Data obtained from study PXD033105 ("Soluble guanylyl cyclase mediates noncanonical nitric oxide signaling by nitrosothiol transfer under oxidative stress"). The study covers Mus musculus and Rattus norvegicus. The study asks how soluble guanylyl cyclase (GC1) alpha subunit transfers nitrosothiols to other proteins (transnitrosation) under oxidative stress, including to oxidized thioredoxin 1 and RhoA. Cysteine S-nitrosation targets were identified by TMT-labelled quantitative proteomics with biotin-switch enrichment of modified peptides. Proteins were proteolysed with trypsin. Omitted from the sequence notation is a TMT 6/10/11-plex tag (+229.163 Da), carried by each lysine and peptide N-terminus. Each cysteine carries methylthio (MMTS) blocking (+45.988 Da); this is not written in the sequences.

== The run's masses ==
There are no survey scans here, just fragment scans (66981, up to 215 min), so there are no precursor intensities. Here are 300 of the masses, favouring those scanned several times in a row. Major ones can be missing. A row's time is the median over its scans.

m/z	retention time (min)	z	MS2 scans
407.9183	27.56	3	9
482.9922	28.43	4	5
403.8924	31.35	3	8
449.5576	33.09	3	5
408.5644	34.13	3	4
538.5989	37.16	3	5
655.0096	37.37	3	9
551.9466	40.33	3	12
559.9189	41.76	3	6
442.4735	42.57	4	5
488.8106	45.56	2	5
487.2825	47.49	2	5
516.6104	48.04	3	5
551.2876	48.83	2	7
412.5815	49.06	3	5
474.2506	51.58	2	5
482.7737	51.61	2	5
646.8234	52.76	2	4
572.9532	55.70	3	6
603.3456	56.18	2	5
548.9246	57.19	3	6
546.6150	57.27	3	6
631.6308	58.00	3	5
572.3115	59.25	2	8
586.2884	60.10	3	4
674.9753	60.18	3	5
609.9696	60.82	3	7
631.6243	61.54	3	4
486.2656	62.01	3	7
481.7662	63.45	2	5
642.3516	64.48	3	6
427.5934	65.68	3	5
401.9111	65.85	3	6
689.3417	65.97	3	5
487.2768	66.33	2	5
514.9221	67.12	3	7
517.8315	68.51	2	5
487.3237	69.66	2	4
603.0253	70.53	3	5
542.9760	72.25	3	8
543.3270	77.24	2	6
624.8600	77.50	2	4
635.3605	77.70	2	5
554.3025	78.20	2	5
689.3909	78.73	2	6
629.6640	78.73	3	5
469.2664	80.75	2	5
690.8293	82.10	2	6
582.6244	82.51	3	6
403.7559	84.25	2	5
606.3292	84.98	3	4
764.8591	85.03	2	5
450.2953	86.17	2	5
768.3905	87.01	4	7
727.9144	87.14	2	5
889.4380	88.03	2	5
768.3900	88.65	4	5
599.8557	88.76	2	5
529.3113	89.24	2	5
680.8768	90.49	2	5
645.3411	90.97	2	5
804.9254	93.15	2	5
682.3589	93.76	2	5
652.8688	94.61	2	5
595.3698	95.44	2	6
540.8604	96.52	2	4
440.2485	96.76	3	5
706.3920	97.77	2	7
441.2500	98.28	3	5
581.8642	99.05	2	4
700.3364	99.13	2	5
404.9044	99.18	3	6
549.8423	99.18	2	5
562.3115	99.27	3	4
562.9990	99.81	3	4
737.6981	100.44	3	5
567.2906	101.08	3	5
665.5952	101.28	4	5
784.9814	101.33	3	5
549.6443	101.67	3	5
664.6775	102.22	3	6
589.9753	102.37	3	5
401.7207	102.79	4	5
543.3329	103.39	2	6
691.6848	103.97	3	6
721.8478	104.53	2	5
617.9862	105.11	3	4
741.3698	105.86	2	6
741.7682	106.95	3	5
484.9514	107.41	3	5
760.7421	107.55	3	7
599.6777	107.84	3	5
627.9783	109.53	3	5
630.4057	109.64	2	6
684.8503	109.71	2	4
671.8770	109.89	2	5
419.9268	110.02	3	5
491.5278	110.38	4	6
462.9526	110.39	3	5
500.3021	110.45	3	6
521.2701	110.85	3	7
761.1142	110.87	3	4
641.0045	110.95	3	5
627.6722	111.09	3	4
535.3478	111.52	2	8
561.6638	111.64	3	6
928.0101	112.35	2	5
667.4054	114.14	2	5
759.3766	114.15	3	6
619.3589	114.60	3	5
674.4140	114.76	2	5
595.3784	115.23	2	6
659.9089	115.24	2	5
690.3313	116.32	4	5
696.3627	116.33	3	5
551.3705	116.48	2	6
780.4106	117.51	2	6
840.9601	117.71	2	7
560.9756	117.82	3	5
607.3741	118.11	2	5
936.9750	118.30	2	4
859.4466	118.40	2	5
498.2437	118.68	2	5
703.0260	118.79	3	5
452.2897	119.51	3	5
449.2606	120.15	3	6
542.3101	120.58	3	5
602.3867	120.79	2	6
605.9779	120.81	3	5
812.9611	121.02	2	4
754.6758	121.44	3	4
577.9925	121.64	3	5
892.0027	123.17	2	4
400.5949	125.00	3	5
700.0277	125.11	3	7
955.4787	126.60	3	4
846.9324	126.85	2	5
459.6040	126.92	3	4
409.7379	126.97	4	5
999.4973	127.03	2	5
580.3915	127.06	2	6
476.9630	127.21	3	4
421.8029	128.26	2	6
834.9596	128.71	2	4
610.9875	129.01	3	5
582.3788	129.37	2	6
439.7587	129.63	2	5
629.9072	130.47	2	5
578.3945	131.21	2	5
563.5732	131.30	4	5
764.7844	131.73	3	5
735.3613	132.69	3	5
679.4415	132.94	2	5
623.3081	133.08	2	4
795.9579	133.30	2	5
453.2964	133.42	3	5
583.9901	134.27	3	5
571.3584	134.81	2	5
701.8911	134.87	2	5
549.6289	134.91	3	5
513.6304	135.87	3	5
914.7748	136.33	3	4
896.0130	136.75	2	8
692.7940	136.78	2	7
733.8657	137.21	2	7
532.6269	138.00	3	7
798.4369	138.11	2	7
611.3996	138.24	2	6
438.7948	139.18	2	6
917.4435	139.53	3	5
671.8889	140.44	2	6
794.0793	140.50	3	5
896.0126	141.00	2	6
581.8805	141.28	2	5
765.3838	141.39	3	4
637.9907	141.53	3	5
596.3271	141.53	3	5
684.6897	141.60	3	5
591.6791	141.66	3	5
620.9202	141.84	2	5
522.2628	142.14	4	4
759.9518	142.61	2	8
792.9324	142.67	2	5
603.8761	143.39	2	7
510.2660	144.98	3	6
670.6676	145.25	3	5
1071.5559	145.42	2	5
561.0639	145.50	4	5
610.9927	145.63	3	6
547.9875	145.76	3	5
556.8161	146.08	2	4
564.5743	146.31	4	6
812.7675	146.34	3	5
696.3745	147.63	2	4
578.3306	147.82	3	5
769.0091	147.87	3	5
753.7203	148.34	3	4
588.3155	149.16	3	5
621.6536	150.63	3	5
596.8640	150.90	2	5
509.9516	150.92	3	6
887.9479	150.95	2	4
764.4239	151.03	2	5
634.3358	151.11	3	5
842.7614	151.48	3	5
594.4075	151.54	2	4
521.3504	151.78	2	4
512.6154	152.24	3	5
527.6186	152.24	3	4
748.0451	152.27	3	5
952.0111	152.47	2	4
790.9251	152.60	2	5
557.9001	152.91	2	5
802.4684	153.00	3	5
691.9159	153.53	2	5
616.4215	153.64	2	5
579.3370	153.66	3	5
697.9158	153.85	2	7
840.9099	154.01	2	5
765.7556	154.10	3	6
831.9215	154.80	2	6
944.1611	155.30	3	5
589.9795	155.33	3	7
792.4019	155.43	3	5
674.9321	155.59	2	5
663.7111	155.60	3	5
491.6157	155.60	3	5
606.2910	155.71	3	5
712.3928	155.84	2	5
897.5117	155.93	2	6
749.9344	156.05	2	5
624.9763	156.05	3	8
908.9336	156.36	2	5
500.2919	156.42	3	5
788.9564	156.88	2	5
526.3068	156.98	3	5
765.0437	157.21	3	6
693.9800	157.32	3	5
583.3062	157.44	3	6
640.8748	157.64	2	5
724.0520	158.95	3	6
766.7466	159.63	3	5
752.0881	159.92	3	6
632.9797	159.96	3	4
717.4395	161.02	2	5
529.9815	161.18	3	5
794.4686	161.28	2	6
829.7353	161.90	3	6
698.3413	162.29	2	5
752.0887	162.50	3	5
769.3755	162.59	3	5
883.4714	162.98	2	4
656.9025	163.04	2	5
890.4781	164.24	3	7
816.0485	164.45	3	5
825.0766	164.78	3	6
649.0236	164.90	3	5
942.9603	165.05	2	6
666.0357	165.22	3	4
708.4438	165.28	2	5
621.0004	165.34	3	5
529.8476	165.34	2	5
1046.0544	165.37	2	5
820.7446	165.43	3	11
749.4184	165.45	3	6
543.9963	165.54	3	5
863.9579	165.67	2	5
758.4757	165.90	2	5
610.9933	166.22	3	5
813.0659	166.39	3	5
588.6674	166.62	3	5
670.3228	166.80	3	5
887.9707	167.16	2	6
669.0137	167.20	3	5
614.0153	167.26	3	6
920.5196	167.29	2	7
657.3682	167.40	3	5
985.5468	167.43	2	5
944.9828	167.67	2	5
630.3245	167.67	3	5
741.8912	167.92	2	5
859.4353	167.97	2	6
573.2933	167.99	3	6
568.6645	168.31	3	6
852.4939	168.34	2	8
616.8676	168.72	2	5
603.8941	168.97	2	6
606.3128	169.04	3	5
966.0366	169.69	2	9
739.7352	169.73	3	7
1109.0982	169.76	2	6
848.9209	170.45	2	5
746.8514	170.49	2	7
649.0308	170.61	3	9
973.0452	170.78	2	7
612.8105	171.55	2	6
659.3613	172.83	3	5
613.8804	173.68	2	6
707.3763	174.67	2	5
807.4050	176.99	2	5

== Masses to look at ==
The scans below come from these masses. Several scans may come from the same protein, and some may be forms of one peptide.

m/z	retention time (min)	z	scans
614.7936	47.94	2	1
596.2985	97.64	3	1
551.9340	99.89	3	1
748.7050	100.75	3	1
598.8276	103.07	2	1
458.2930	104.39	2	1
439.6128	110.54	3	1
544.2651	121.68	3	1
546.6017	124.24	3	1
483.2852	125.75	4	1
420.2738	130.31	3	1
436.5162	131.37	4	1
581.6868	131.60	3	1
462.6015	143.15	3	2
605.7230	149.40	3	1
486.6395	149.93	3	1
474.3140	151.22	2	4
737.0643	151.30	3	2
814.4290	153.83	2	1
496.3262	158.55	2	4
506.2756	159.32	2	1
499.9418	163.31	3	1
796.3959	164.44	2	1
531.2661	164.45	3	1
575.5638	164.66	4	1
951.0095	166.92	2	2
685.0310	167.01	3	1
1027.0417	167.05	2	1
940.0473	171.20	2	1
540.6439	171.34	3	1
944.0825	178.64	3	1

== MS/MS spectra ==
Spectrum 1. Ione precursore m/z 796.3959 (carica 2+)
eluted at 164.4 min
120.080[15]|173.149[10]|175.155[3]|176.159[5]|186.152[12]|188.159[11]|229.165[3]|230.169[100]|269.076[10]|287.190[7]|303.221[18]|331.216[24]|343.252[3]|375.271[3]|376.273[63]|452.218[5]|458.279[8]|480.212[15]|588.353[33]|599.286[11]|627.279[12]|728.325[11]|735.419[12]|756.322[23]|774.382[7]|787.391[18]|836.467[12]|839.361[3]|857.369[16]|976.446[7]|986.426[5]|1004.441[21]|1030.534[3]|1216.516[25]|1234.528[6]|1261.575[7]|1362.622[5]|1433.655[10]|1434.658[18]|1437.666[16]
Best match: TCFETFPDK
Match probability: 99%
Alternative assignments: none found
Matched peaks: 120.080: immonium F; 230.169: tag ion; 303.221: a1+; 331.216: b1+; 376.273: y1+; 452.218: a2+; 480.212: b2+; 588.353: y3+; 599.286: a3+; 627.279: b3+; 728.325: a4+; 735.419: y4+; 756.322: b4+; 787.391: precursor-H2O++; 836.467: y5+; 839.361: b5-H2O+; 857.369: b5+; 976.446: a6+; 986.426: b6-H2O+; 1004.441: b6+; 1216.516: b8+; 1261.575: y8+

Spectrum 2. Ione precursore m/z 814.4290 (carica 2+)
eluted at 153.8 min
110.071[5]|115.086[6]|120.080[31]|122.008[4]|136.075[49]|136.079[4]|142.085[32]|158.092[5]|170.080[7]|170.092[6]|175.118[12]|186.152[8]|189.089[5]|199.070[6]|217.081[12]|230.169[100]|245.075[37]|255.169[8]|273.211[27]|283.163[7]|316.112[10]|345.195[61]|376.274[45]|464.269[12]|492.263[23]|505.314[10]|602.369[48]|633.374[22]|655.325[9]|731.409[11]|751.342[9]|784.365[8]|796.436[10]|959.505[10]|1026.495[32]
Best match: DFYELEPEK
Match probability: 99%
Alternative assignments: none found
Matched peaks: 120.080: immonium F; 136.075: immonium Y; 230.169: tag ion; 345.195: b1+; 376.274: y1+; 464.269: a2+; 492.263: b2+; 505.314: y2+; 602.369: y3+; 655.325: b3+; 731.409: y4+; 784.365: b4+; 1026.495: b6+

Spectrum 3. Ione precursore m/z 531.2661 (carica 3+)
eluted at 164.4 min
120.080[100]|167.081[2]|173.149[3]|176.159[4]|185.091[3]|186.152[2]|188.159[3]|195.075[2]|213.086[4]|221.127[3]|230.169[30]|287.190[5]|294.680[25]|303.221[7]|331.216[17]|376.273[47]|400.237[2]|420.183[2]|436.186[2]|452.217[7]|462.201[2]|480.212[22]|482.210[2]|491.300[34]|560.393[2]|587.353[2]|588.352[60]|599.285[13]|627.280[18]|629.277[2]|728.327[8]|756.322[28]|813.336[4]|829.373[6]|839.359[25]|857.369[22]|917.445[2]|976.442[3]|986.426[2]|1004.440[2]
The same neutral mass as scan 1, in a different charge state and at about the same time. Shared peaks include that scan's b1+, b2+, b3+, b4+, b5+, b6+, y1+ and y3+.
Best match: TCFETFPDK
Match probability: 99%
Alternative assignments: none found
Matched peaks: 120.080: immonium F; 185.091: PD-CO internal; 213.086: PD internal; 230.169: tag ion; 294.680: y3++; 303.221: a1+; 331.216: b1+; 376.273: y1+; 452.217: a2+; 462.201: b2-H2O+; 480.212: b2+; 491.300: y2+; 588.352: y3+; 599.285: a3+; 627.280: b3+; 728.327: a4+; 756.322: b4+; 829.373: a5+; 839.359: b5-H2O+; 857.369: b5+; 976.442: a6+; 986.426: b6-H2O+; 1004.440: b6+

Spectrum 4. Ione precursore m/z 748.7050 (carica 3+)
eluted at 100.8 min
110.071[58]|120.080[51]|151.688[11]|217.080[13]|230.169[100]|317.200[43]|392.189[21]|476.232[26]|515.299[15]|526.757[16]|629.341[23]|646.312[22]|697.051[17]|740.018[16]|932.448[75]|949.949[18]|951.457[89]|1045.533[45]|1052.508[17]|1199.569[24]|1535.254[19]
Best match: SPTNSSEIFTPAHEENVR
Match probability: 99%
Alternative assignments: none found
Matched peaks: 110.071: immonium H; 120.080: immonium F; 217.080: SE internal; 230.169: tag ion; 317.200: b1+; 392.189: y6++; 476.232: y8++; 515.299: b3+; 526.757: y9++; 629.341: b4+; 646.312: y5+; 932.448: b7+; 951.457: y8+; 1045.533: b8+; 1052.508: y9+; 1199.569: y10+

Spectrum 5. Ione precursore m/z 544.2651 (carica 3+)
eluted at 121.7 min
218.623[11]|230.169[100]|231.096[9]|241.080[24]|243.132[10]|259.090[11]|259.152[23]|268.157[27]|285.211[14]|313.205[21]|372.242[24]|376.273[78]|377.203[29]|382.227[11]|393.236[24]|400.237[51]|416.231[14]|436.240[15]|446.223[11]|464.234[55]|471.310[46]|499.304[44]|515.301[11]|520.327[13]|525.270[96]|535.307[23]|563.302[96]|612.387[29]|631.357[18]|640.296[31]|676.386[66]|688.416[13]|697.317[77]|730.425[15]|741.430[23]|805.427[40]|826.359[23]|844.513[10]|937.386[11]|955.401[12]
Best match: M(+15.99)SVIEEGDCK
Match probability: 99%
Alternative assignments: none found
Matched peaks: 230.169: tag ion; 231.096: EE-CO internal; 241.080: EE-H2O internal; 243.132: IE internal; 259.090: EE internal; 376.273: y1+; 377.203: b1+; 400.237: b2-CH4SO+; 436.240: a2+; 446.223: b2-H2O+; 464.234: b2+; 499.304: b3-CH4SO+; 525.270: y2+; 535.307: a3+; 563.302: b3+; 612.387: b4-CH4SO+; 640.296: y3+; 676.386: b4+; 697.317: y4+; 741.430: b5-CH4SO+; 805.427: b5+; 826.359: y5+; 937.386: y6-H2O+; 955.401: y6+

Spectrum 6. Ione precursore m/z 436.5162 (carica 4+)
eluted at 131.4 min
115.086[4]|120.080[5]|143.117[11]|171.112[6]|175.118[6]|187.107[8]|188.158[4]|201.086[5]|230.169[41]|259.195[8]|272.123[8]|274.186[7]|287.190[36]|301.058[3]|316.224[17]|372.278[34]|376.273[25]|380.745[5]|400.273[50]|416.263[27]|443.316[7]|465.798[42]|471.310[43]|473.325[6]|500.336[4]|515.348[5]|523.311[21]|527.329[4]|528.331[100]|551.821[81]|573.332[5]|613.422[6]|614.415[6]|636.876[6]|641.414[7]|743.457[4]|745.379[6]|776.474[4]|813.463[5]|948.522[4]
Best match: GIAGLGDVAEVRK
Match probability: 99%
Alternative assignments: none found
Matched peaks: 143.117: GL-CO internal; 171.112: GL internal; 201.086: AE internal; 230.169: tag ion; 259.195: a1+; 272.123: GDV internal; 287.190: b1+; 316.224: y3++; 372.278: a2+; 376.273: y1+; 380.745: y4++; 400.273: b2+; 416.263: y5++; 443.316: a3+; 465.798: y6++; 471.310: b3+; 500.336: a4+; 515.348: y2-NH3+; 523.311: y7++; 528.331: b4+; 551.821: y8++; 613.422: a5+; 614.415: y3-NH3+; 636.876: y10++; 641.414: b5+; 743.457: y4-NH3+; 813.463: b7+

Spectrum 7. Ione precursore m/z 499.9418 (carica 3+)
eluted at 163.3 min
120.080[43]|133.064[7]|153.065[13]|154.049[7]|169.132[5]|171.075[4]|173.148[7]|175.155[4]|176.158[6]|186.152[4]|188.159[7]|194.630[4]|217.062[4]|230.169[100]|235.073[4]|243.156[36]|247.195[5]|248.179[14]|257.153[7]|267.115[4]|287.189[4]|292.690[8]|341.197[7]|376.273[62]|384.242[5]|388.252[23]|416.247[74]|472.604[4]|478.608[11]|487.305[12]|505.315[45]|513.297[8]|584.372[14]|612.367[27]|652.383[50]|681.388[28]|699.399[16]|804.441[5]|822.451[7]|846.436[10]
Best match: WPVSM(+15.99)FEK
Match probability: 99%
Alternative assignments: none found
Matched peaks: 120.080: immonium F; 217.062: SM(+15.99)-H2O internal; 230.169: tag ion; 235.073: SM(+15.99) internal; 376.273: y1+; 388.252: a1+; 416.247: b1+; 478.608: precursor-CH4SO+++; 487.305: y2-H2O+; 505.315: y2+; 513.297: b2+; 584.372: a3+; 612.367: b3+; 652.383: y3+; 681.388: b4-H2O+; 699.399: b4+; 822.451: y5-CH4SO+; 846.436: b5+

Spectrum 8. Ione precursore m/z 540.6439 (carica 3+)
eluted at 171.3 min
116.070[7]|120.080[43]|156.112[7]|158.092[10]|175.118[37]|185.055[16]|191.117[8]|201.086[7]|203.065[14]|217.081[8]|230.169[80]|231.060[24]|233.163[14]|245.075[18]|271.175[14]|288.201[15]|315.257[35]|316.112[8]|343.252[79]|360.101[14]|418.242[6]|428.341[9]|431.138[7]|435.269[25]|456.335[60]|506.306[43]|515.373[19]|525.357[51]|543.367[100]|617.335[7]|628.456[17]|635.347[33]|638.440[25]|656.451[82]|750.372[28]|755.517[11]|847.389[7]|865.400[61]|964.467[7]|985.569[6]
Best match: LLSLVDDEAFIR
Match probability: 99%
Alternative assignments: none found
Matched peaks: 120.080: immonium F; 158.092: y1-NH3+; 175.118: y1+; 201.086: EA internal; 203.065: DD-CO internal; 217.081: DE-CO internal; 230.169: tag ion; 231.060: DD internal; 245.075: DE internal; 271.175: y2-NH3+; 288.201: y2+; 315.257: a1+; 316.112: DEA internal; 343.252: b1+; 360.101: DDE internal; 418.242: y3-NH3+; 428.341: a2+; 431.138: DDEA internal; 435.269: y3+; 456.335: b2+; 506.306: y4+; 515.373: a3+; 525.357: b3-H2O+; 543.367: b3+; 617.335: y5-H2O+; 628.456: a4+; 635.347: y5+; 638.440: b4-H2O+; 656.451: b4+; 750.372: y6+; 755.517: b5+; 847.389: y7-H2O+; 865.400: y7+; 964.467: y8+; 985.569: b7+

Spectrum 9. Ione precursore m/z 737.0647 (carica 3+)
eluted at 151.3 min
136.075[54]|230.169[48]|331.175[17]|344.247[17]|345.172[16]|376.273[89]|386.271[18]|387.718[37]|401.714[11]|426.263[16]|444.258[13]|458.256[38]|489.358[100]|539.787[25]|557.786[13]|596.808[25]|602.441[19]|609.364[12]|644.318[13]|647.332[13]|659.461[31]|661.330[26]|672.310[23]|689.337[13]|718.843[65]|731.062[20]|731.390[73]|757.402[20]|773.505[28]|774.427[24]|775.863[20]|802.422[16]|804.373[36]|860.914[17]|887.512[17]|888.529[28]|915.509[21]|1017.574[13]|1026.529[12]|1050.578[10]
Best match: RGPCIIYNEDNGIIK
Match probability: 99%
Alternative assignments: none found
Matched peaks: 136.075: immonium Y; 230.169: tag ion; 345.172: b4++; 376.273: y1+; 386.271: b1+; 401.714: b5++; 426.263: b2-NH3+; 458.256: b6++; 489.358: y2+; 539.787: b7++; 596.808: b8++; 602.441: y3+; 659.461: y4+; 661.330: b9++; 672.310: b4-NH3+; 689.337: b4+; 718.843: b10++; 731.062: precursor-H2O+++; 731.390: precursor-NH3+++; 773.505: y5+; 774.427: a5+; 775.863: b11++; 802.422: b5+; 804.373: b12++; 860.914: b13++; 887.512: a6+; 888.529: y6+; 915.509: b6+; 1017.574: y7+

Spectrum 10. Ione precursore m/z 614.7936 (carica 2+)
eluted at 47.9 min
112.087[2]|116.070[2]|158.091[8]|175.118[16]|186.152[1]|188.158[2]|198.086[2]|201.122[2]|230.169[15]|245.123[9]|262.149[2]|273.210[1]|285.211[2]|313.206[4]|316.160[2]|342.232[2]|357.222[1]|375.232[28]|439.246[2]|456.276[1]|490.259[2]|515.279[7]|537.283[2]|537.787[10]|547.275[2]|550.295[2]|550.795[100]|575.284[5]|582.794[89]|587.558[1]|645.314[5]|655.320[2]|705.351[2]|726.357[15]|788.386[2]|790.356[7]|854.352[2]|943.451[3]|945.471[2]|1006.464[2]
Best match: M(+15.99)M(+15.99)NTDLSR
Match probability: 99%
Alternative assignments: none found
Matched peaks: 112.087: immonium R-NH3; 158.091: y1-NH3+; 175.118: y1+; 230.169: tag ion; 245.123: y2-NH3+; 262.149: y2+; 357.222: y3-H2O+; 375.232: y3+; 490.259: y4+; 582.794: precursor-CH4SO++; 705.351: y6+; 788.386: y7-CH4SO+; 790.356: b5-CH4SO+; 854.352: b5+

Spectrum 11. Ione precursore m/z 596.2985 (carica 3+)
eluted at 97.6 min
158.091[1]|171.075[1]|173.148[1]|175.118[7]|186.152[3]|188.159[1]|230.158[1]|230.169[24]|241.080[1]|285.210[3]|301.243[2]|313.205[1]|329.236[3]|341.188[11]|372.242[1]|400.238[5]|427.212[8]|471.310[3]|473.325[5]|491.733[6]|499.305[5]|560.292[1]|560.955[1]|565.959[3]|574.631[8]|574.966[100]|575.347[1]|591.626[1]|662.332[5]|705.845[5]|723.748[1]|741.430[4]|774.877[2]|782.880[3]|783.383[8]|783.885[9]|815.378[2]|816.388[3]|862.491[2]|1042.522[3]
Best match: M(+15.99)SVIEEGDCKR
Match probability: 99%
Alternative assignments: none found
Matched peaks: 158.091: y1-NH3+; 175.118: y1+; 230.169: tag ion; 341.188: y3++; 400.238: b2-CH4SO+; 427.212: y5++; 491.733: y6++; 499.305: b3-CH4SO+; 574.966: precursor-CH4SO+++; 662.332: y9++; 705.845: y10++; 741.430: b5-CH4SO+; 1042.522: b8-CH4SO+

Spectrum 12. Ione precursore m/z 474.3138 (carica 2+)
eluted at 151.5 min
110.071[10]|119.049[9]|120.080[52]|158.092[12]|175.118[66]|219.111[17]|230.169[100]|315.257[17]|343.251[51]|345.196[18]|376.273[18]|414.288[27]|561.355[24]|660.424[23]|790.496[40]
Best match: no peptide assigned

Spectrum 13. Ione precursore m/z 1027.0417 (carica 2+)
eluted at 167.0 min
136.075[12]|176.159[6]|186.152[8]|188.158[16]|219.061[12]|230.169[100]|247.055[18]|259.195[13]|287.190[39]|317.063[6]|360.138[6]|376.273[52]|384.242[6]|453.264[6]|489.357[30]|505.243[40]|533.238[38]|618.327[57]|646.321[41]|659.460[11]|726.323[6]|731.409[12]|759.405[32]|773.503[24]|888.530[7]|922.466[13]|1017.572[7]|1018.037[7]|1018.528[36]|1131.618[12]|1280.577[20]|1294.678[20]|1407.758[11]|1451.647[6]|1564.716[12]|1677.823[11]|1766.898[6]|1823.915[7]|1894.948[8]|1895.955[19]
Compared with scan 9, the neutral mass is about 156.10 Da lighter. Shared peaks include scan 9's y1+, y2+, y4+, y5+, y6+ and y7+. Shifted by that mass: scan 9's b4+ to 533.238 (b3+ here), b5+ to 646.321 (b4+ here), b6+ to 759.405 (b5+ here).
Best match: GPCIIYNEDNGIIK
Match probability: 99%
Alternative assignments: none found
Matched peaks: 136.075: immonium Y; 219.061: PC-CO internal; 230.169: tag ion; 247.055: PC internal; 259.195: a1+; 287.190: b1+; 360.138: PCI internal; 376.273: y1+; 384.242: b2+; 489.357: y2+; 505.243: a3+; 533.238: b3+; 618.327: a4+; 646.321: b4+; 659.460: y4+; 731.409: a5+; 759.405: b5+; 773.503: y5+; 888.530: y6+; 922.466: b6+; 1017.572: y7+; 1018.037: precursor-H2O++; 1018.528: precursor-NH3++; 1131.618: y8+; 1280.577: b9+; 1294.678: y9+; 1407.758: y10+; 1451.647: b11+; 1564.716: b12+; 1766.898: y13+

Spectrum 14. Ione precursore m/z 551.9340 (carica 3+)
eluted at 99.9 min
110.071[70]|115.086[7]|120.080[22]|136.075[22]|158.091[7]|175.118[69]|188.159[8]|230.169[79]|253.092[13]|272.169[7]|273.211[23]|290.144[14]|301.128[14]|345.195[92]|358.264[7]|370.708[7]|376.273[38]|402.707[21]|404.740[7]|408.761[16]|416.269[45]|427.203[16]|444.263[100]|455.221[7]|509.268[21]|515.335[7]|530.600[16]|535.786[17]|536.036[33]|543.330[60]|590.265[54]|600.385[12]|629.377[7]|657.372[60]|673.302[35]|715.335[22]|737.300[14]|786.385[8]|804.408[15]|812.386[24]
Best match: DVVNM(+15.99)LM(+15.99)YHDR
Match probability: 99%
Alternative assignments: none found
Matched peaks: 110.071: immonium H; 136.075: immonium Y; 158.091: y1-NH3+; 175.118: y1+; 230.169: tag ion; 253.092: HD internal; 290.144: y2+; 301.128: YH internal; 345.195: b1+; 416.269: a2+; 427.203: y3+; 444.263: b2+; 515.335: a3+; 530.600: precursor-CH4SO+++; 543.330: b3+; 590.265: y4+; 629.377: a4+; 657.372: b4+; 673.302: y5-CH4SO+; 737.300: y5+; 786.385: y6-CH4SO+; 804.408: b5+

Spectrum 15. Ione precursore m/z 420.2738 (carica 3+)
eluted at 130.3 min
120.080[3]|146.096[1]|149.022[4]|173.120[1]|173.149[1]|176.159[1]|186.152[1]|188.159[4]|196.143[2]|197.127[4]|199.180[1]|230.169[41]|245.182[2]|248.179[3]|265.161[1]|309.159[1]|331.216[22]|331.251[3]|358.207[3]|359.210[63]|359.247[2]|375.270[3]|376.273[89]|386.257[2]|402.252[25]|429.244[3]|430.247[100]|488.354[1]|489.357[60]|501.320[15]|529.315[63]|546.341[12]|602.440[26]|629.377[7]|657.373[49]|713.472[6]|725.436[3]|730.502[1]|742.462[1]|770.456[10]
Best match: EAVQLLK
Match probability: 99%
Alternative assignments: none found
Matched peaks: 230.169: tag ion; 245.182: y2++; 331.216: a1+; 359.210: b1+; 359.247: y1-NH3+; 376.273: y1+; 402.252: a2+; 430.247: b2+; 489.357: y2+; 501.320: a3+; 529.315: b3+; 602.440: y3+; 629.377: a4+; 657.373: b4+; 713.472: y4-NH3+; 730.502: y4+; 742.462: a5+; 770.456: b5+

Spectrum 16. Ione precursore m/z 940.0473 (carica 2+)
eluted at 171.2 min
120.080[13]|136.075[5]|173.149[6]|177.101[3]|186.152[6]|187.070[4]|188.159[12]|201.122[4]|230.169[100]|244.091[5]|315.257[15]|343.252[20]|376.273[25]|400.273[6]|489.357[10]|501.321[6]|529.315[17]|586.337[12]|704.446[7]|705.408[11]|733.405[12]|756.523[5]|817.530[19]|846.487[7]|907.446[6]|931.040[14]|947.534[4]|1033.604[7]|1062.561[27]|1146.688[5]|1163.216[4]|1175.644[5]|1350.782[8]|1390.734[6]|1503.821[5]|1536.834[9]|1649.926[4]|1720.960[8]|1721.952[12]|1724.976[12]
Best match: IGEGFLTDLSQLK
Match probability: 99%
Alternative assignments: none found
Matched peaks: 120.080: immonium F; 187.070: GE internal; 201.122: LS internal; 230.169: tag ion; 244.091: GEG internal; 315.257: a1+; 343.252: b1+; 376.273: y1+; 400.273: b2+; 489.357: y2+; 501.321: a3+; 529.315: b3+; 586.337: b4+; 704.446: y4+; 705.408: a5+; 733.405: b5+; 817.530: y5+; 846.487: b6+; 931.040: precursor-H2O++; 947.534: b7+; 1033.604: y7+; 1062.561: b8+; 1146.688: y8+; 1175.644: b9+; 1350.782: y10+; 1390.734: b11+; 1503.821: b12+; 1536.834: y12+

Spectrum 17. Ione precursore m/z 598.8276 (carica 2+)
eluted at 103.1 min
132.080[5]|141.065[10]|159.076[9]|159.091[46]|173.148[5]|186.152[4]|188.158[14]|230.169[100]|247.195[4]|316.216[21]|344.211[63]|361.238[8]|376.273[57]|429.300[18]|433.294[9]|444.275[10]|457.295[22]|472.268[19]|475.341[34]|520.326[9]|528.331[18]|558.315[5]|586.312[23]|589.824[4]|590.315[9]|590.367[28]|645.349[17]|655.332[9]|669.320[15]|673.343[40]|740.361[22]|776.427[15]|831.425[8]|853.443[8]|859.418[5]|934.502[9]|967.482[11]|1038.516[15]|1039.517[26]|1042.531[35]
Best match: NIACSGK
Match probability: 99%
Alternative assignments: none found
Matched peaks: 230.169: tag ion; 316.216: a1+; 344.211: b1+; 376.273: y1+; 429.300: a2+; 433.294: y2+; 457.295: b2+; 520.326: y3+; 528.331: b3+; 589.824: precursor-H2O++; 590.315: precursor-NH3++; 669.320: y4+; 740.361: y5+; 853.443: y6+
Likely co-fragmented peptide: NQNSWGTGEDVK (3+), giving 472.268: b2+; 475.341: y2+; 586.312: b3+; 590.367: y3+; 673.343: b4+; 776.427: y5+; 859.418: b5+; 934.502: y7+

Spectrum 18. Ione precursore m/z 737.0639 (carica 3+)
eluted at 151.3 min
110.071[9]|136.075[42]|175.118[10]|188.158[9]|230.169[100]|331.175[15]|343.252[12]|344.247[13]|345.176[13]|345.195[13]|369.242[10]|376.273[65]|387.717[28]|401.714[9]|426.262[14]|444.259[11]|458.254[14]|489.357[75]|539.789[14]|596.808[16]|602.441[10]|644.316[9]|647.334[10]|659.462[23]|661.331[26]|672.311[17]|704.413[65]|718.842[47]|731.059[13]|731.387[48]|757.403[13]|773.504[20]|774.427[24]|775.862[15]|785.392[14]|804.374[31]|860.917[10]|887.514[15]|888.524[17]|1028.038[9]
The same precursor as scan 9 and at about the same time. Shared peaks include scan 9's b12++, b13++, y1+, y2+, y3+, y4+, y5+ and y6+.
Best match: RGPCIIYNEDNGIIK
Match probability: 99%
Alternative assignments: none found
Matched peaks: 136.075: immonium Y; 230.169: tag ion; 345.176: b4++; 376.273: y1+; 401.714: b5++; 426.262: b2-NH3+; 458.254: b6++; 489.357: y2+; 539.789: b7++; 596.808: b8++; 602.441: y3+; 659.462: y4+; 661.331: b9++; 672.311: b4-NH3+; 718.842: b10++; 731.059: precursor-H2O+++; 731.387: precursor-NH3+++; 773.504: y5+; 775.862: b11++; 785.392: b5-NH3+; 804.374: b12++; 860.917: b13++; 888.524: y6+

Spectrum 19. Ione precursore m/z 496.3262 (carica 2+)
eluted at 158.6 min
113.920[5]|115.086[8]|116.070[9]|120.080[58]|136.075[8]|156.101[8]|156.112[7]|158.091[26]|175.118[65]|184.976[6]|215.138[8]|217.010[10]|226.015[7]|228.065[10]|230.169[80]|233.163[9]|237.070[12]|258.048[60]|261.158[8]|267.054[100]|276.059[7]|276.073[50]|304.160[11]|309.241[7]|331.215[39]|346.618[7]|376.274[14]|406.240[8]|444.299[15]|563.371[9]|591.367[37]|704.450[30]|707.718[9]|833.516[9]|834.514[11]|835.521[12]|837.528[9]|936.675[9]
Best match: unassigned

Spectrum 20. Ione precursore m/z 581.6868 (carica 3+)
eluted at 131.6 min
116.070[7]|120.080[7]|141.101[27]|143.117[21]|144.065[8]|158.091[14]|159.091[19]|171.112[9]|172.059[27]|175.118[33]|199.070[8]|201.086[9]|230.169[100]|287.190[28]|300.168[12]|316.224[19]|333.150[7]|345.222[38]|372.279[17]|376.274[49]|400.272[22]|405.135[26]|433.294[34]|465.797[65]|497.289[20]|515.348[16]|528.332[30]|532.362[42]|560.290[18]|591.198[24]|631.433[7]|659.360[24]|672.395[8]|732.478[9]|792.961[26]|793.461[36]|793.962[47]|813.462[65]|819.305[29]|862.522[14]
The same neutral mass as scan 6, at another charge and at about the same time. Shared peaks include that scan's b1+, b2+, b4+, b7+, y1+, y3++ and y6++.
Best match: GIAGLGDVAEVRK
Match probability: 99%
Alternative assignments: none found
Matched peaks: 230.169: tag ion; 287.190: b1+; 316.224: y3++; 372.279: a2+; 376.274: y1+; 400.272: b2+; 465.797: y6++; 515.348: y2-NH3+; 528.332: b4+; 672.395: y11++; 813.462: b7+

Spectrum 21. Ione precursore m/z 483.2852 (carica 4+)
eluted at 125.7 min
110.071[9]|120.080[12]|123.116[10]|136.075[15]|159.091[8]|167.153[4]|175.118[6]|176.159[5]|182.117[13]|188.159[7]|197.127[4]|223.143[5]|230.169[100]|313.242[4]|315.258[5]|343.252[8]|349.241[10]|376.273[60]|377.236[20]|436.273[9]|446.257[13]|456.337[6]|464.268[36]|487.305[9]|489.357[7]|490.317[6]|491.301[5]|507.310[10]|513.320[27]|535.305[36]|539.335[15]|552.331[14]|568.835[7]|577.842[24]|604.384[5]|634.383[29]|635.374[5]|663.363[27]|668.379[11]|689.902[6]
Best match: FSAQLEKEYK
Match probability: 99%
Alternative assignments: none found
Matched peaks: 120.080: immonium F; 136.075: immonium Y; 230.169: tag ion; 349.241: a1+; 376.273: y1+; 377.236: b1+; 436.273: a2+; 446.257: b2-H2O+; 464.268: b2+; 487.305: EK internal; 507.310: a3+; 513.320: y4++; 535.305: b3+; 539.335: y2+; 568.835: y5-H2O++; 577.842: y5++; 634.383: y6++; 663.363: b4+; 668.379: y3+; 689.902: y7-NH3++

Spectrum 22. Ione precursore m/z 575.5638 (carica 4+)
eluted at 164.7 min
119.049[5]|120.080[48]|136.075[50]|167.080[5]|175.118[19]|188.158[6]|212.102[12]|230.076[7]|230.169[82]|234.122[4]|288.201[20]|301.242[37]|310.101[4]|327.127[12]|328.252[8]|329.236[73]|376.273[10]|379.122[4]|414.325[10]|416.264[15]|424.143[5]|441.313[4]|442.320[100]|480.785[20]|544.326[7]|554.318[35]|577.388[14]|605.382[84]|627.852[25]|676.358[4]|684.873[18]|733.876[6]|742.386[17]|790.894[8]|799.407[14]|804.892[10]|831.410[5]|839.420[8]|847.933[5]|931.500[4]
Best match: VLYPNDNFFEGKELR
Match probability: 99%
Alternative assignments: none found
Matched peaks: 120.080: immonium F; 136.075: immonium Y; 175.118: y1+; 212.102: PN internal; 230.076: ND internal; 230.169: tag ion; 288.201: y2+; 301.242: a1+; 327.127: PND internal; 329.236: b1+; 414.325: a2+; 416.264: y5++; 442.320: b2+; 480.785: y6++; 544.326: EGK internal; 554.318: y7++; 577.388: a3+; 605.382: b3+; 627.852: y8++; 676.358: y9-NH3++; 684.873: y9++; 733.876: y10-NH3++; 742.386: y10++; 790.894: y11-NH3++; 799.407: y11++; 839.420: y12-NH3++; 847.933: y12++; 931.500: b6+

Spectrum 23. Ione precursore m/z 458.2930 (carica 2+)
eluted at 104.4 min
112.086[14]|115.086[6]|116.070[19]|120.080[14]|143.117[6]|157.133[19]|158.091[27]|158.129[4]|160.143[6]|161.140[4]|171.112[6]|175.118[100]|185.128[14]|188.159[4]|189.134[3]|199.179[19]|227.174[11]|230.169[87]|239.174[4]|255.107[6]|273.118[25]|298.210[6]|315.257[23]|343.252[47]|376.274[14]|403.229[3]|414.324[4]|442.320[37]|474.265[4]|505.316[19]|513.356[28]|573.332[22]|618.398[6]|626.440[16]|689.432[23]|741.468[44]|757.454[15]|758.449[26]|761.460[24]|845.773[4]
Best match: no confident match

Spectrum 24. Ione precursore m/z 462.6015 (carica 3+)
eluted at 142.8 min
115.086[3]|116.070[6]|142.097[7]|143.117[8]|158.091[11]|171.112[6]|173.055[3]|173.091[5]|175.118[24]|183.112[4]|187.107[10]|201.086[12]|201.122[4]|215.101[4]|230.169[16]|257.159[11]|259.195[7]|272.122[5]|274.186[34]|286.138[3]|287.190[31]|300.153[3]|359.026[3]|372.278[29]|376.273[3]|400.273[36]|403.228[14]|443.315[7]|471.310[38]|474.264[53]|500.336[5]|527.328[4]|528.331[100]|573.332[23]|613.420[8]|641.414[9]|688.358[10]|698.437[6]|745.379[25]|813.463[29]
Compared with scan 6, the neutral mass is about 357.25 Da lighter. Shared peaks include scan 6's b1+, b2+, b3+, b4+, b5+ and b7+.
Best match: GIAGLGDVAEVR
Match probability: 99%
Alternative assignments: none found
Matched peaks: 143.117: GL-CO internal; 158.091: y1-NH3+; 171.112: GL internal; 173.055: GD internal; 173.091: AE-CO internal; 175.118: y1+; 187.107: DV-CO internal; 201.086: AE internal; 215.101: DV internal; 230.169: tag ion; 257.159: y2-NH3+; 259.195: a1+; 272.122: GDV internal; 274.186: y2+; 286.138: LGD internal; 287.190: b1+; 300.153: VAE internal; 372.278: a2+; 400.273: b2+; 403.228: y3+; 443.315: a3+; 471.310: b3+; 474.264: y4+; 500.336: a4+; 528.331: b4+; 573.332: y5+; 613.420: a5+; 641.414: b5+; 688.358: y6+; 698.437: b6+; 745.379: y7+; 813.463: b7+

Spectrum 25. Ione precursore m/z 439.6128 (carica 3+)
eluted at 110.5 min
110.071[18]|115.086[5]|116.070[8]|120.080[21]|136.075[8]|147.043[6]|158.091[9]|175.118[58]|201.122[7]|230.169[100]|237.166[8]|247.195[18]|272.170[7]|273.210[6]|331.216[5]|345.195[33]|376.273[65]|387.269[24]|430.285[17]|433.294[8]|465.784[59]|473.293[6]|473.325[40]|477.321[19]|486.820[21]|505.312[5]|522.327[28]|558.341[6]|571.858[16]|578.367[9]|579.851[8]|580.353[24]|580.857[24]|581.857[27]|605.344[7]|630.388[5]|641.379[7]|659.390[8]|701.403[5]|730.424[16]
Best match: DIKDIVR
Match probability: 95%
Alternative assignments: none found
Matched peaks: 158.091: y1-NH3+; 175.118: y1+; 230.169: tag ion; 345.195: b1+; 387.269: y3+; 465.784: b4++; 486.820: y6++; 522.327: b5++; 571.858: b6++

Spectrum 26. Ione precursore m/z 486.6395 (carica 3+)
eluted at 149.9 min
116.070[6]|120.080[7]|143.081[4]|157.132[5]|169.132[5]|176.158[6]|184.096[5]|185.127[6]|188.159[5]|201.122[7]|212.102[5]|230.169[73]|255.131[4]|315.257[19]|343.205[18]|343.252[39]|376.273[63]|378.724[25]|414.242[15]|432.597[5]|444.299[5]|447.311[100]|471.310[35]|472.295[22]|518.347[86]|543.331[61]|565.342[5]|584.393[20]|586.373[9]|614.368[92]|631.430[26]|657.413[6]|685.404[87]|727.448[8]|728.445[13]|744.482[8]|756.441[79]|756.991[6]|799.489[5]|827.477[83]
Best match: LEAAAAALAAK
Match probability: 99%
Alternative assignments: none found
Matched peaks: 143.081: AA internal; 157.132: AL-CO internal; 185.127: AL internal; 230.169: tag ion; 315.257: a1+; 343.252: b1+; 376.273: y1+; 444.299: a2+; 447.311: y2+; 472.295: b2+; 518.347: y3+; 543.331: b3+; 586.373: a4+; 614.368: b4+; 631.430: y4+; 657.413: a5+; 685.404: b5+; 728.445: a6+; 756.441: b6+; 827.477: b7+

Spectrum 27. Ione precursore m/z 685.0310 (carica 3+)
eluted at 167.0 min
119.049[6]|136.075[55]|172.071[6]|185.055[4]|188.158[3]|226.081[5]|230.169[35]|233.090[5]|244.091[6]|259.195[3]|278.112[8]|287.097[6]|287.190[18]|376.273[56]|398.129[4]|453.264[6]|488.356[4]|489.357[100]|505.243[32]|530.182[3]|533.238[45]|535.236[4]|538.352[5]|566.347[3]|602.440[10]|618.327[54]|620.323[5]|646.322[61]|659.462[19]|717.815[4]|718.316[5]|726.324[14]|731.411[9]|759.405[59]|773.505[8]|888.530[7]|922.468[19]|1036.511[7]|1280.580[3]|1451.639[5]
Same neutral mass as scan 13, in a different charge state and at about the same time. Shared peaks include that scan's b6+, b9+, b11+, y1+, y2+, y4+, y5+ and y6+.
Best match: GPCIIYNEDNGIIK
Match probability: 99%
Alternative assignments: none found
Matched peaks: 136.075: immonium Y; 172.071: NG internal; 226.081: NE-H2O internal; 230.169: tag ion; 244.091: NE internal; 259.195: a1+; 278.112: YN internal; 287.097: DNG internal; 287.190: b1+; 376.273: y1+; 489.357: y2+; 505.243: a3+; 533.238: b3+; 602.440: y3+; 618.327: a4+; 646.322: b4+; 659.462: y4+; 731.411: a5+; 759.405: b5+; 773.505: y5+; 888.530: y6+; 922.468: b6+; 1036.511: b7+; 1280.580: b9+; 1451.639: b11+

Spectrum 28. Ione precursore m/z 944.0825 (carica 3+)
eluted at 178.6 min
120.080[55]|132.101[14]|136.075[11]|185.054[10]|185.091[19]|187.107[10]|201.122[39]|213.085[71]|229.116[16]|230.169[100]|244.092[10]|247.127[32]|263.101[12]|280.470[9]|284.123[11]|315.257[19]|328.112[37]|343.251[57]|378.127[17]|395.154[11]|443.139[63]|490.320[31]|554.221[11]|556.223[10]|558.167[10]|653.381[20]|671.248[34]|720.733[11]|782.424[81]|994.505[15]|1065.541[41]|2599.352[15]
Best match: IFYEPDAFDDVDQEDPDDDLDI
Match probability: 90%
Alternative assignments: none found
Matched peaks: 120.080: immonium F; 132.101: y1+; 136.075: immonium Y; 185.091: PD-CO internal; 213.085: PD internal; 229.116: y2-H2O+; 230.169: tag ion; 244.092: DQ internal; 247.127: y2+; 263.101: FD internal; 284.123: PDA internal; 315.257: a1+; 328.112: DPD internal; 343.251: b1+; 378.127: FDD internal; 443.139: DPDD internal; 490.320: b2+; 556.223: PDDDL internal; 653.381: b3+; 671.248: PDDDLD internal; 782.424: b4+; 994.505: b6+; 1065.541: b7+

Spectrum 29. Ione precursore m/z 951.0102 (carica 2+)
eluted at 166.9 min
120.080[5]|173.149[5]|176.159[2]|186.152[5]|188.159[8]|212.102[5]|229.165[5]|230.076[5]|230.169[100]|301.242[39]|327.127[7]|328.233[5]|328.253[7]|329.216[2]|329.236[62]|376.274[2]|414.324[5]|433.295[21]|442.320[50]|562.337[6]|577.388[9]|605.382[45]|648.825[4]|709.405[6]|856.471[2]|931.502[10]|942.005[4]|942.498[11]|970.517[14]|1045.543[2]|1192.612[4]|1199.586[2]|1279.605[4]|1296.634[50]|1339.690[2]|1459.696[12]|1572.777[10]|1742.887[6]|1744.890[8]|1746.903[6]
Against scan 22, this peptide measures about 398.22 Da lighter. Shared peaks include scan 22's b1+, b2+, b3+ and b6+. Shifted by that mass, divided by the ion's charge: that scan's y12++ to 648.825 (y9++ here).
Best match: VLYPNDNFFEGK
Match probability: 99%
Alternative assignments: none found
Matched peaks: 120.080: immonium F; 212.102: PN internal; 230.076: ND internal; 230.169: tag ion; 301.242: a1+; 327.127: PND internal; 329.236: b1+; 376.274: y1+; 414.324: a2+; 433.295: y2+; 442.320: b2+; 562.337: y3+; 577.388: a3+; 605.382: b3+; 648.825: y9++; 709.405: y4+; 856.471: y5+; 931.502: b6+; 942.005: precursor-H2O++; 942.498: precursor-NH3++; 970.517: y6+; 1045.543: b7+; 1192.612: b8+; 1199.586: y8+; 1279.605: y9-NH3+; 1296.634: y9+; 1339.690: b9+; 1459.696: y10+; 1572.777: y11+

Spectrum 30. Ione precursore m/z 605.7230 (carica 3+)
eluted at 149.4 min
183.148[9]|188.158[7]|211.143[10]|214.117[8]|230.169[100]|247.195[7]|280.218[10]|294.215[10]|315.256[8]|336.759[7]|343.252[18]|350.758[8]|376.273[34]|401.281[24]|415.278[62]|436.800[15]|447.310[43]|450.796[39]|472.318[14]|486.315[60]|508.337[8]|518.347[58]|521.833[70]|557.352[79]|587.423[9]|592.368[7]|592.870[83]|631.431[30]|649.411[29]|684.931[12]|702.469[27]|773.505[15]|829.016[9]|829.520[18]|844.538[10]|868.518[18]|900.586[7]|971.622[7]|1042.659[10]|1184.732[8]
Compared with scan 26, this peptide measures about 357.25 Da heavier. Shared peaks include that scan's y1+, y2+, y3+ and y4+. Moved by the same mass: that scan's b3+ to 900.586 (b4+ here), b4+ to 971.622 (b5+ here), b5+ to 1042.659 (b6+ here), b7+ to 1184.732 (b8+ here).
Best match: KLEAAAAALAAK
Match probability: 99%
Alternative assignments: none found
Matched peaks: 214.117: AAA internal; 230.169: tag ion; 294.215: b1++; 350.758: b2++; 376.273: y1+; 415.278: b3++; 447.310: y2+; 450.796: b4++; 486.315: b5++; 518.347: y3+; 521.833: b6++; 557.352: b7++; 587.423: b1+; 592.870: b8++; 631.431: y4+; 649.411: b9++; 684.931: b10++; 702.469: y5+; 773.505: y6+; 844.538: y7+; 900.586: b4+; 971.622: b5+; 1042.659: b6+; 1184.732: b8+

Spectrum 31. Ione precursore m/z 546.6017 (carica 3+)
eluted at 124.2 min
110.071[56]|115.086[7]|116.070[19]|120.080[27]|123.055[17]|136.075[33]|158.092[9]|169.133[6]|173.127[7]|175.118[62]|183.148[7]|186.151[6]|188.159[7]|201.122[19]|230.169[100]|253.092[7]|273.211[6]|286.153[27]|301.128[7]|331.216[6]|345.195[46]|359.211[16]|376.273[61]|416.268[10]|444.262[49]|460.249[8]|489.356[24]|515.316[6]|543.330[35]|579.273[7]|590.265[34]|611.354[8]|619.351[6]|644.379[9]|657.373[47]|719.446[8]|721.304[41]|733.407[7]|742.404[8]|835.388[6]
Against scan 14, the neutral mass is about 16.00 Da lighter. Shared peaks include scan 14's b1+, b2+, b3+, b4+, y1+ and y4+. Moved by the same mass: scan 14's y5+ to 721.304.
Best match: DVVNM(+15.99)LMYHDR
Match probability: 95%
Alternative assignments: none found
Matched peaks: 110.071: immonium H; 136.075: immonium Y; 158.092: y1-NH3+; 175.118: y1+; 230.169: tag ion; 253.092: HD internal; 301.128: YH internal; 345.195: b1+; 416.268: a2+; 444.262: b2+; 543.330: b3+; 590.265: y4+; 657.373: b4+; 721.304: y5+

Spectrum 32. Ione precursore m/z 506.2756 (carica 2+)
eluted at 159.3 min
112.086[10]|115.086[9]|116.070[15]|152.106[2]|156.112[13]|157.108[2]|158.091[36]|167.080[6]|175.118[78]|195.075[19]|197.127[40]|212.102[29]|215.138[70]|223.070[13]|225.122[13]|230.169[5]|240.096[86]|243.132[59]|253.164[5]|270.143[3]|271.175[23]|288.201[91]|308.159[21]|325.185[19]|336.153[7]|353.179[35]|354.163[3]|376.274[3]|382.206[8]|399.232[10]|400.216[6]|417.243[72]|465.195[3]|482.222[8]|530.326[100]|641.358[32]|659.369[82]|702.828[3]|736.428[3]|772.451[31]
Best match: no reliable match

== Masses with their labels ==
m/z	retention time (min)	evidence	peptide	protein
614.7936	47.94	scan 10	M(+15.99)M(+15.99)NTDLSR	Rpl4
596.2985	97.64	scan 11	M(+15.99)SVIEEGDCKR	Pygb
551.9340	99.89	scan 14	DVVNM(+15.99)LM(+15.99)YHDR	Pygb
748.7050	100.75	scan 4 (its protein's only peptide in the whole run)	SPTNSSEIFTPAHEENVR	Mcrip1 (rests on one peptide)
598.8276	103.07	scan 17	NIACSGK	Pygb
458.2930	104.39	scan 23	unlabelled	-
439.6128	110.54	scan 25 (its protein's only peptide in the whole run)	DIKDIVR	Ncapg (rests on one peptide)
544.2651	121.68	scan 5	M(+15.99)SVIEEGDCK	Pygb
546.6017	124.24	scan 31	DVVNM(+15.99)LMYHDR	Pygb
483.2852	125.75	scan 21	FSAQLEKEYK	Pygb
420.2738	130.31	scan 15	EAVQLLK	Rpl4
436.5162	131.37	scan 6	GIAGLGDVAEVRK	Pygb
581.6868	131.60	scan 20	GIAGLGDVAEVRK	Pygb
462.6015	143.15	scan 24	GIAGLGDVAEVR	Pygb
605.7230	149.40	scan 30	KLEAAAAALAAK	Rpl4
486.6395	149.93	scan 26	LEAAAAALAAK	Rpl4
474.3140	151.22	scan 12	unlabelled	-
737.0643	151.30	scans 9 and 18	RGPCIIYNEDNGIIK	Rpl4
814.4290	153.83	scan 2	DFYELEPEK	Pygb
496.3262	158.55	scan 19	unlabelled	-
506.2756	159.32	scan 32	unlabelled	-
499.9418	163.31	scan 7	WPVSM(+15.99)FEK	Pygb
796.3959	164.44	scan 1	TCFETFPDK	Pygb
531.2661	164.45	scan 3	TCFETFPDK	Pygb
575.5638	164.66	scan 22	VLYPNDNFFEGKELR	Pygb (or a close relative)
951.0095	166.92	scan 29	VLYPNDNFFEGK	Pygb (or a close relative)
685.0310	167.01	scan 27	GPCIIYNEDNGIIK	Rpl4
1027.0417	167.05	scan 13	GPCIIYNEDNGIIK	Rpl4
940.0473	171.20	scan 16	IGEGFLTDLSQLK	Pygb
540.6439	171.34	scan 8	LLSLVDDEAFIR	Pygb
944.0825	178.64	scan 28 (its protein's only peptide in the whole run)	IFYEPDAFDDVDQEDPDDDLDI	Elp5 (rests on one peptide)

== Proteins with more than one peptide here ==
- Scans 1, 2, 3, 5, 6, 7, 8, 11, 14, 16, 17, 20, 21, 22, 24, 29 and 31: 14 peptides of Glycogen phosphorylase, brain form (Pygb, Q8CI94, Mus musculus). These scans cover residues 18-30, 279-293, 325-333, 388-395, 429-439, 471-479, 508-520, 522-533, 546-555, 761-771 and 805-811 of its 843 residues. 2 of the peptides could also come from a close relative.
- Scans 9, 10, 13, 15, 18, 26, 27 and 30: 6 peptides of Large ribosomal subunit protein uL4 (Rpl4, P50878, Rattus norvegicus). These scans cover residues 166-172, 205-219, 284-291 and 353-364 of its 421 residues.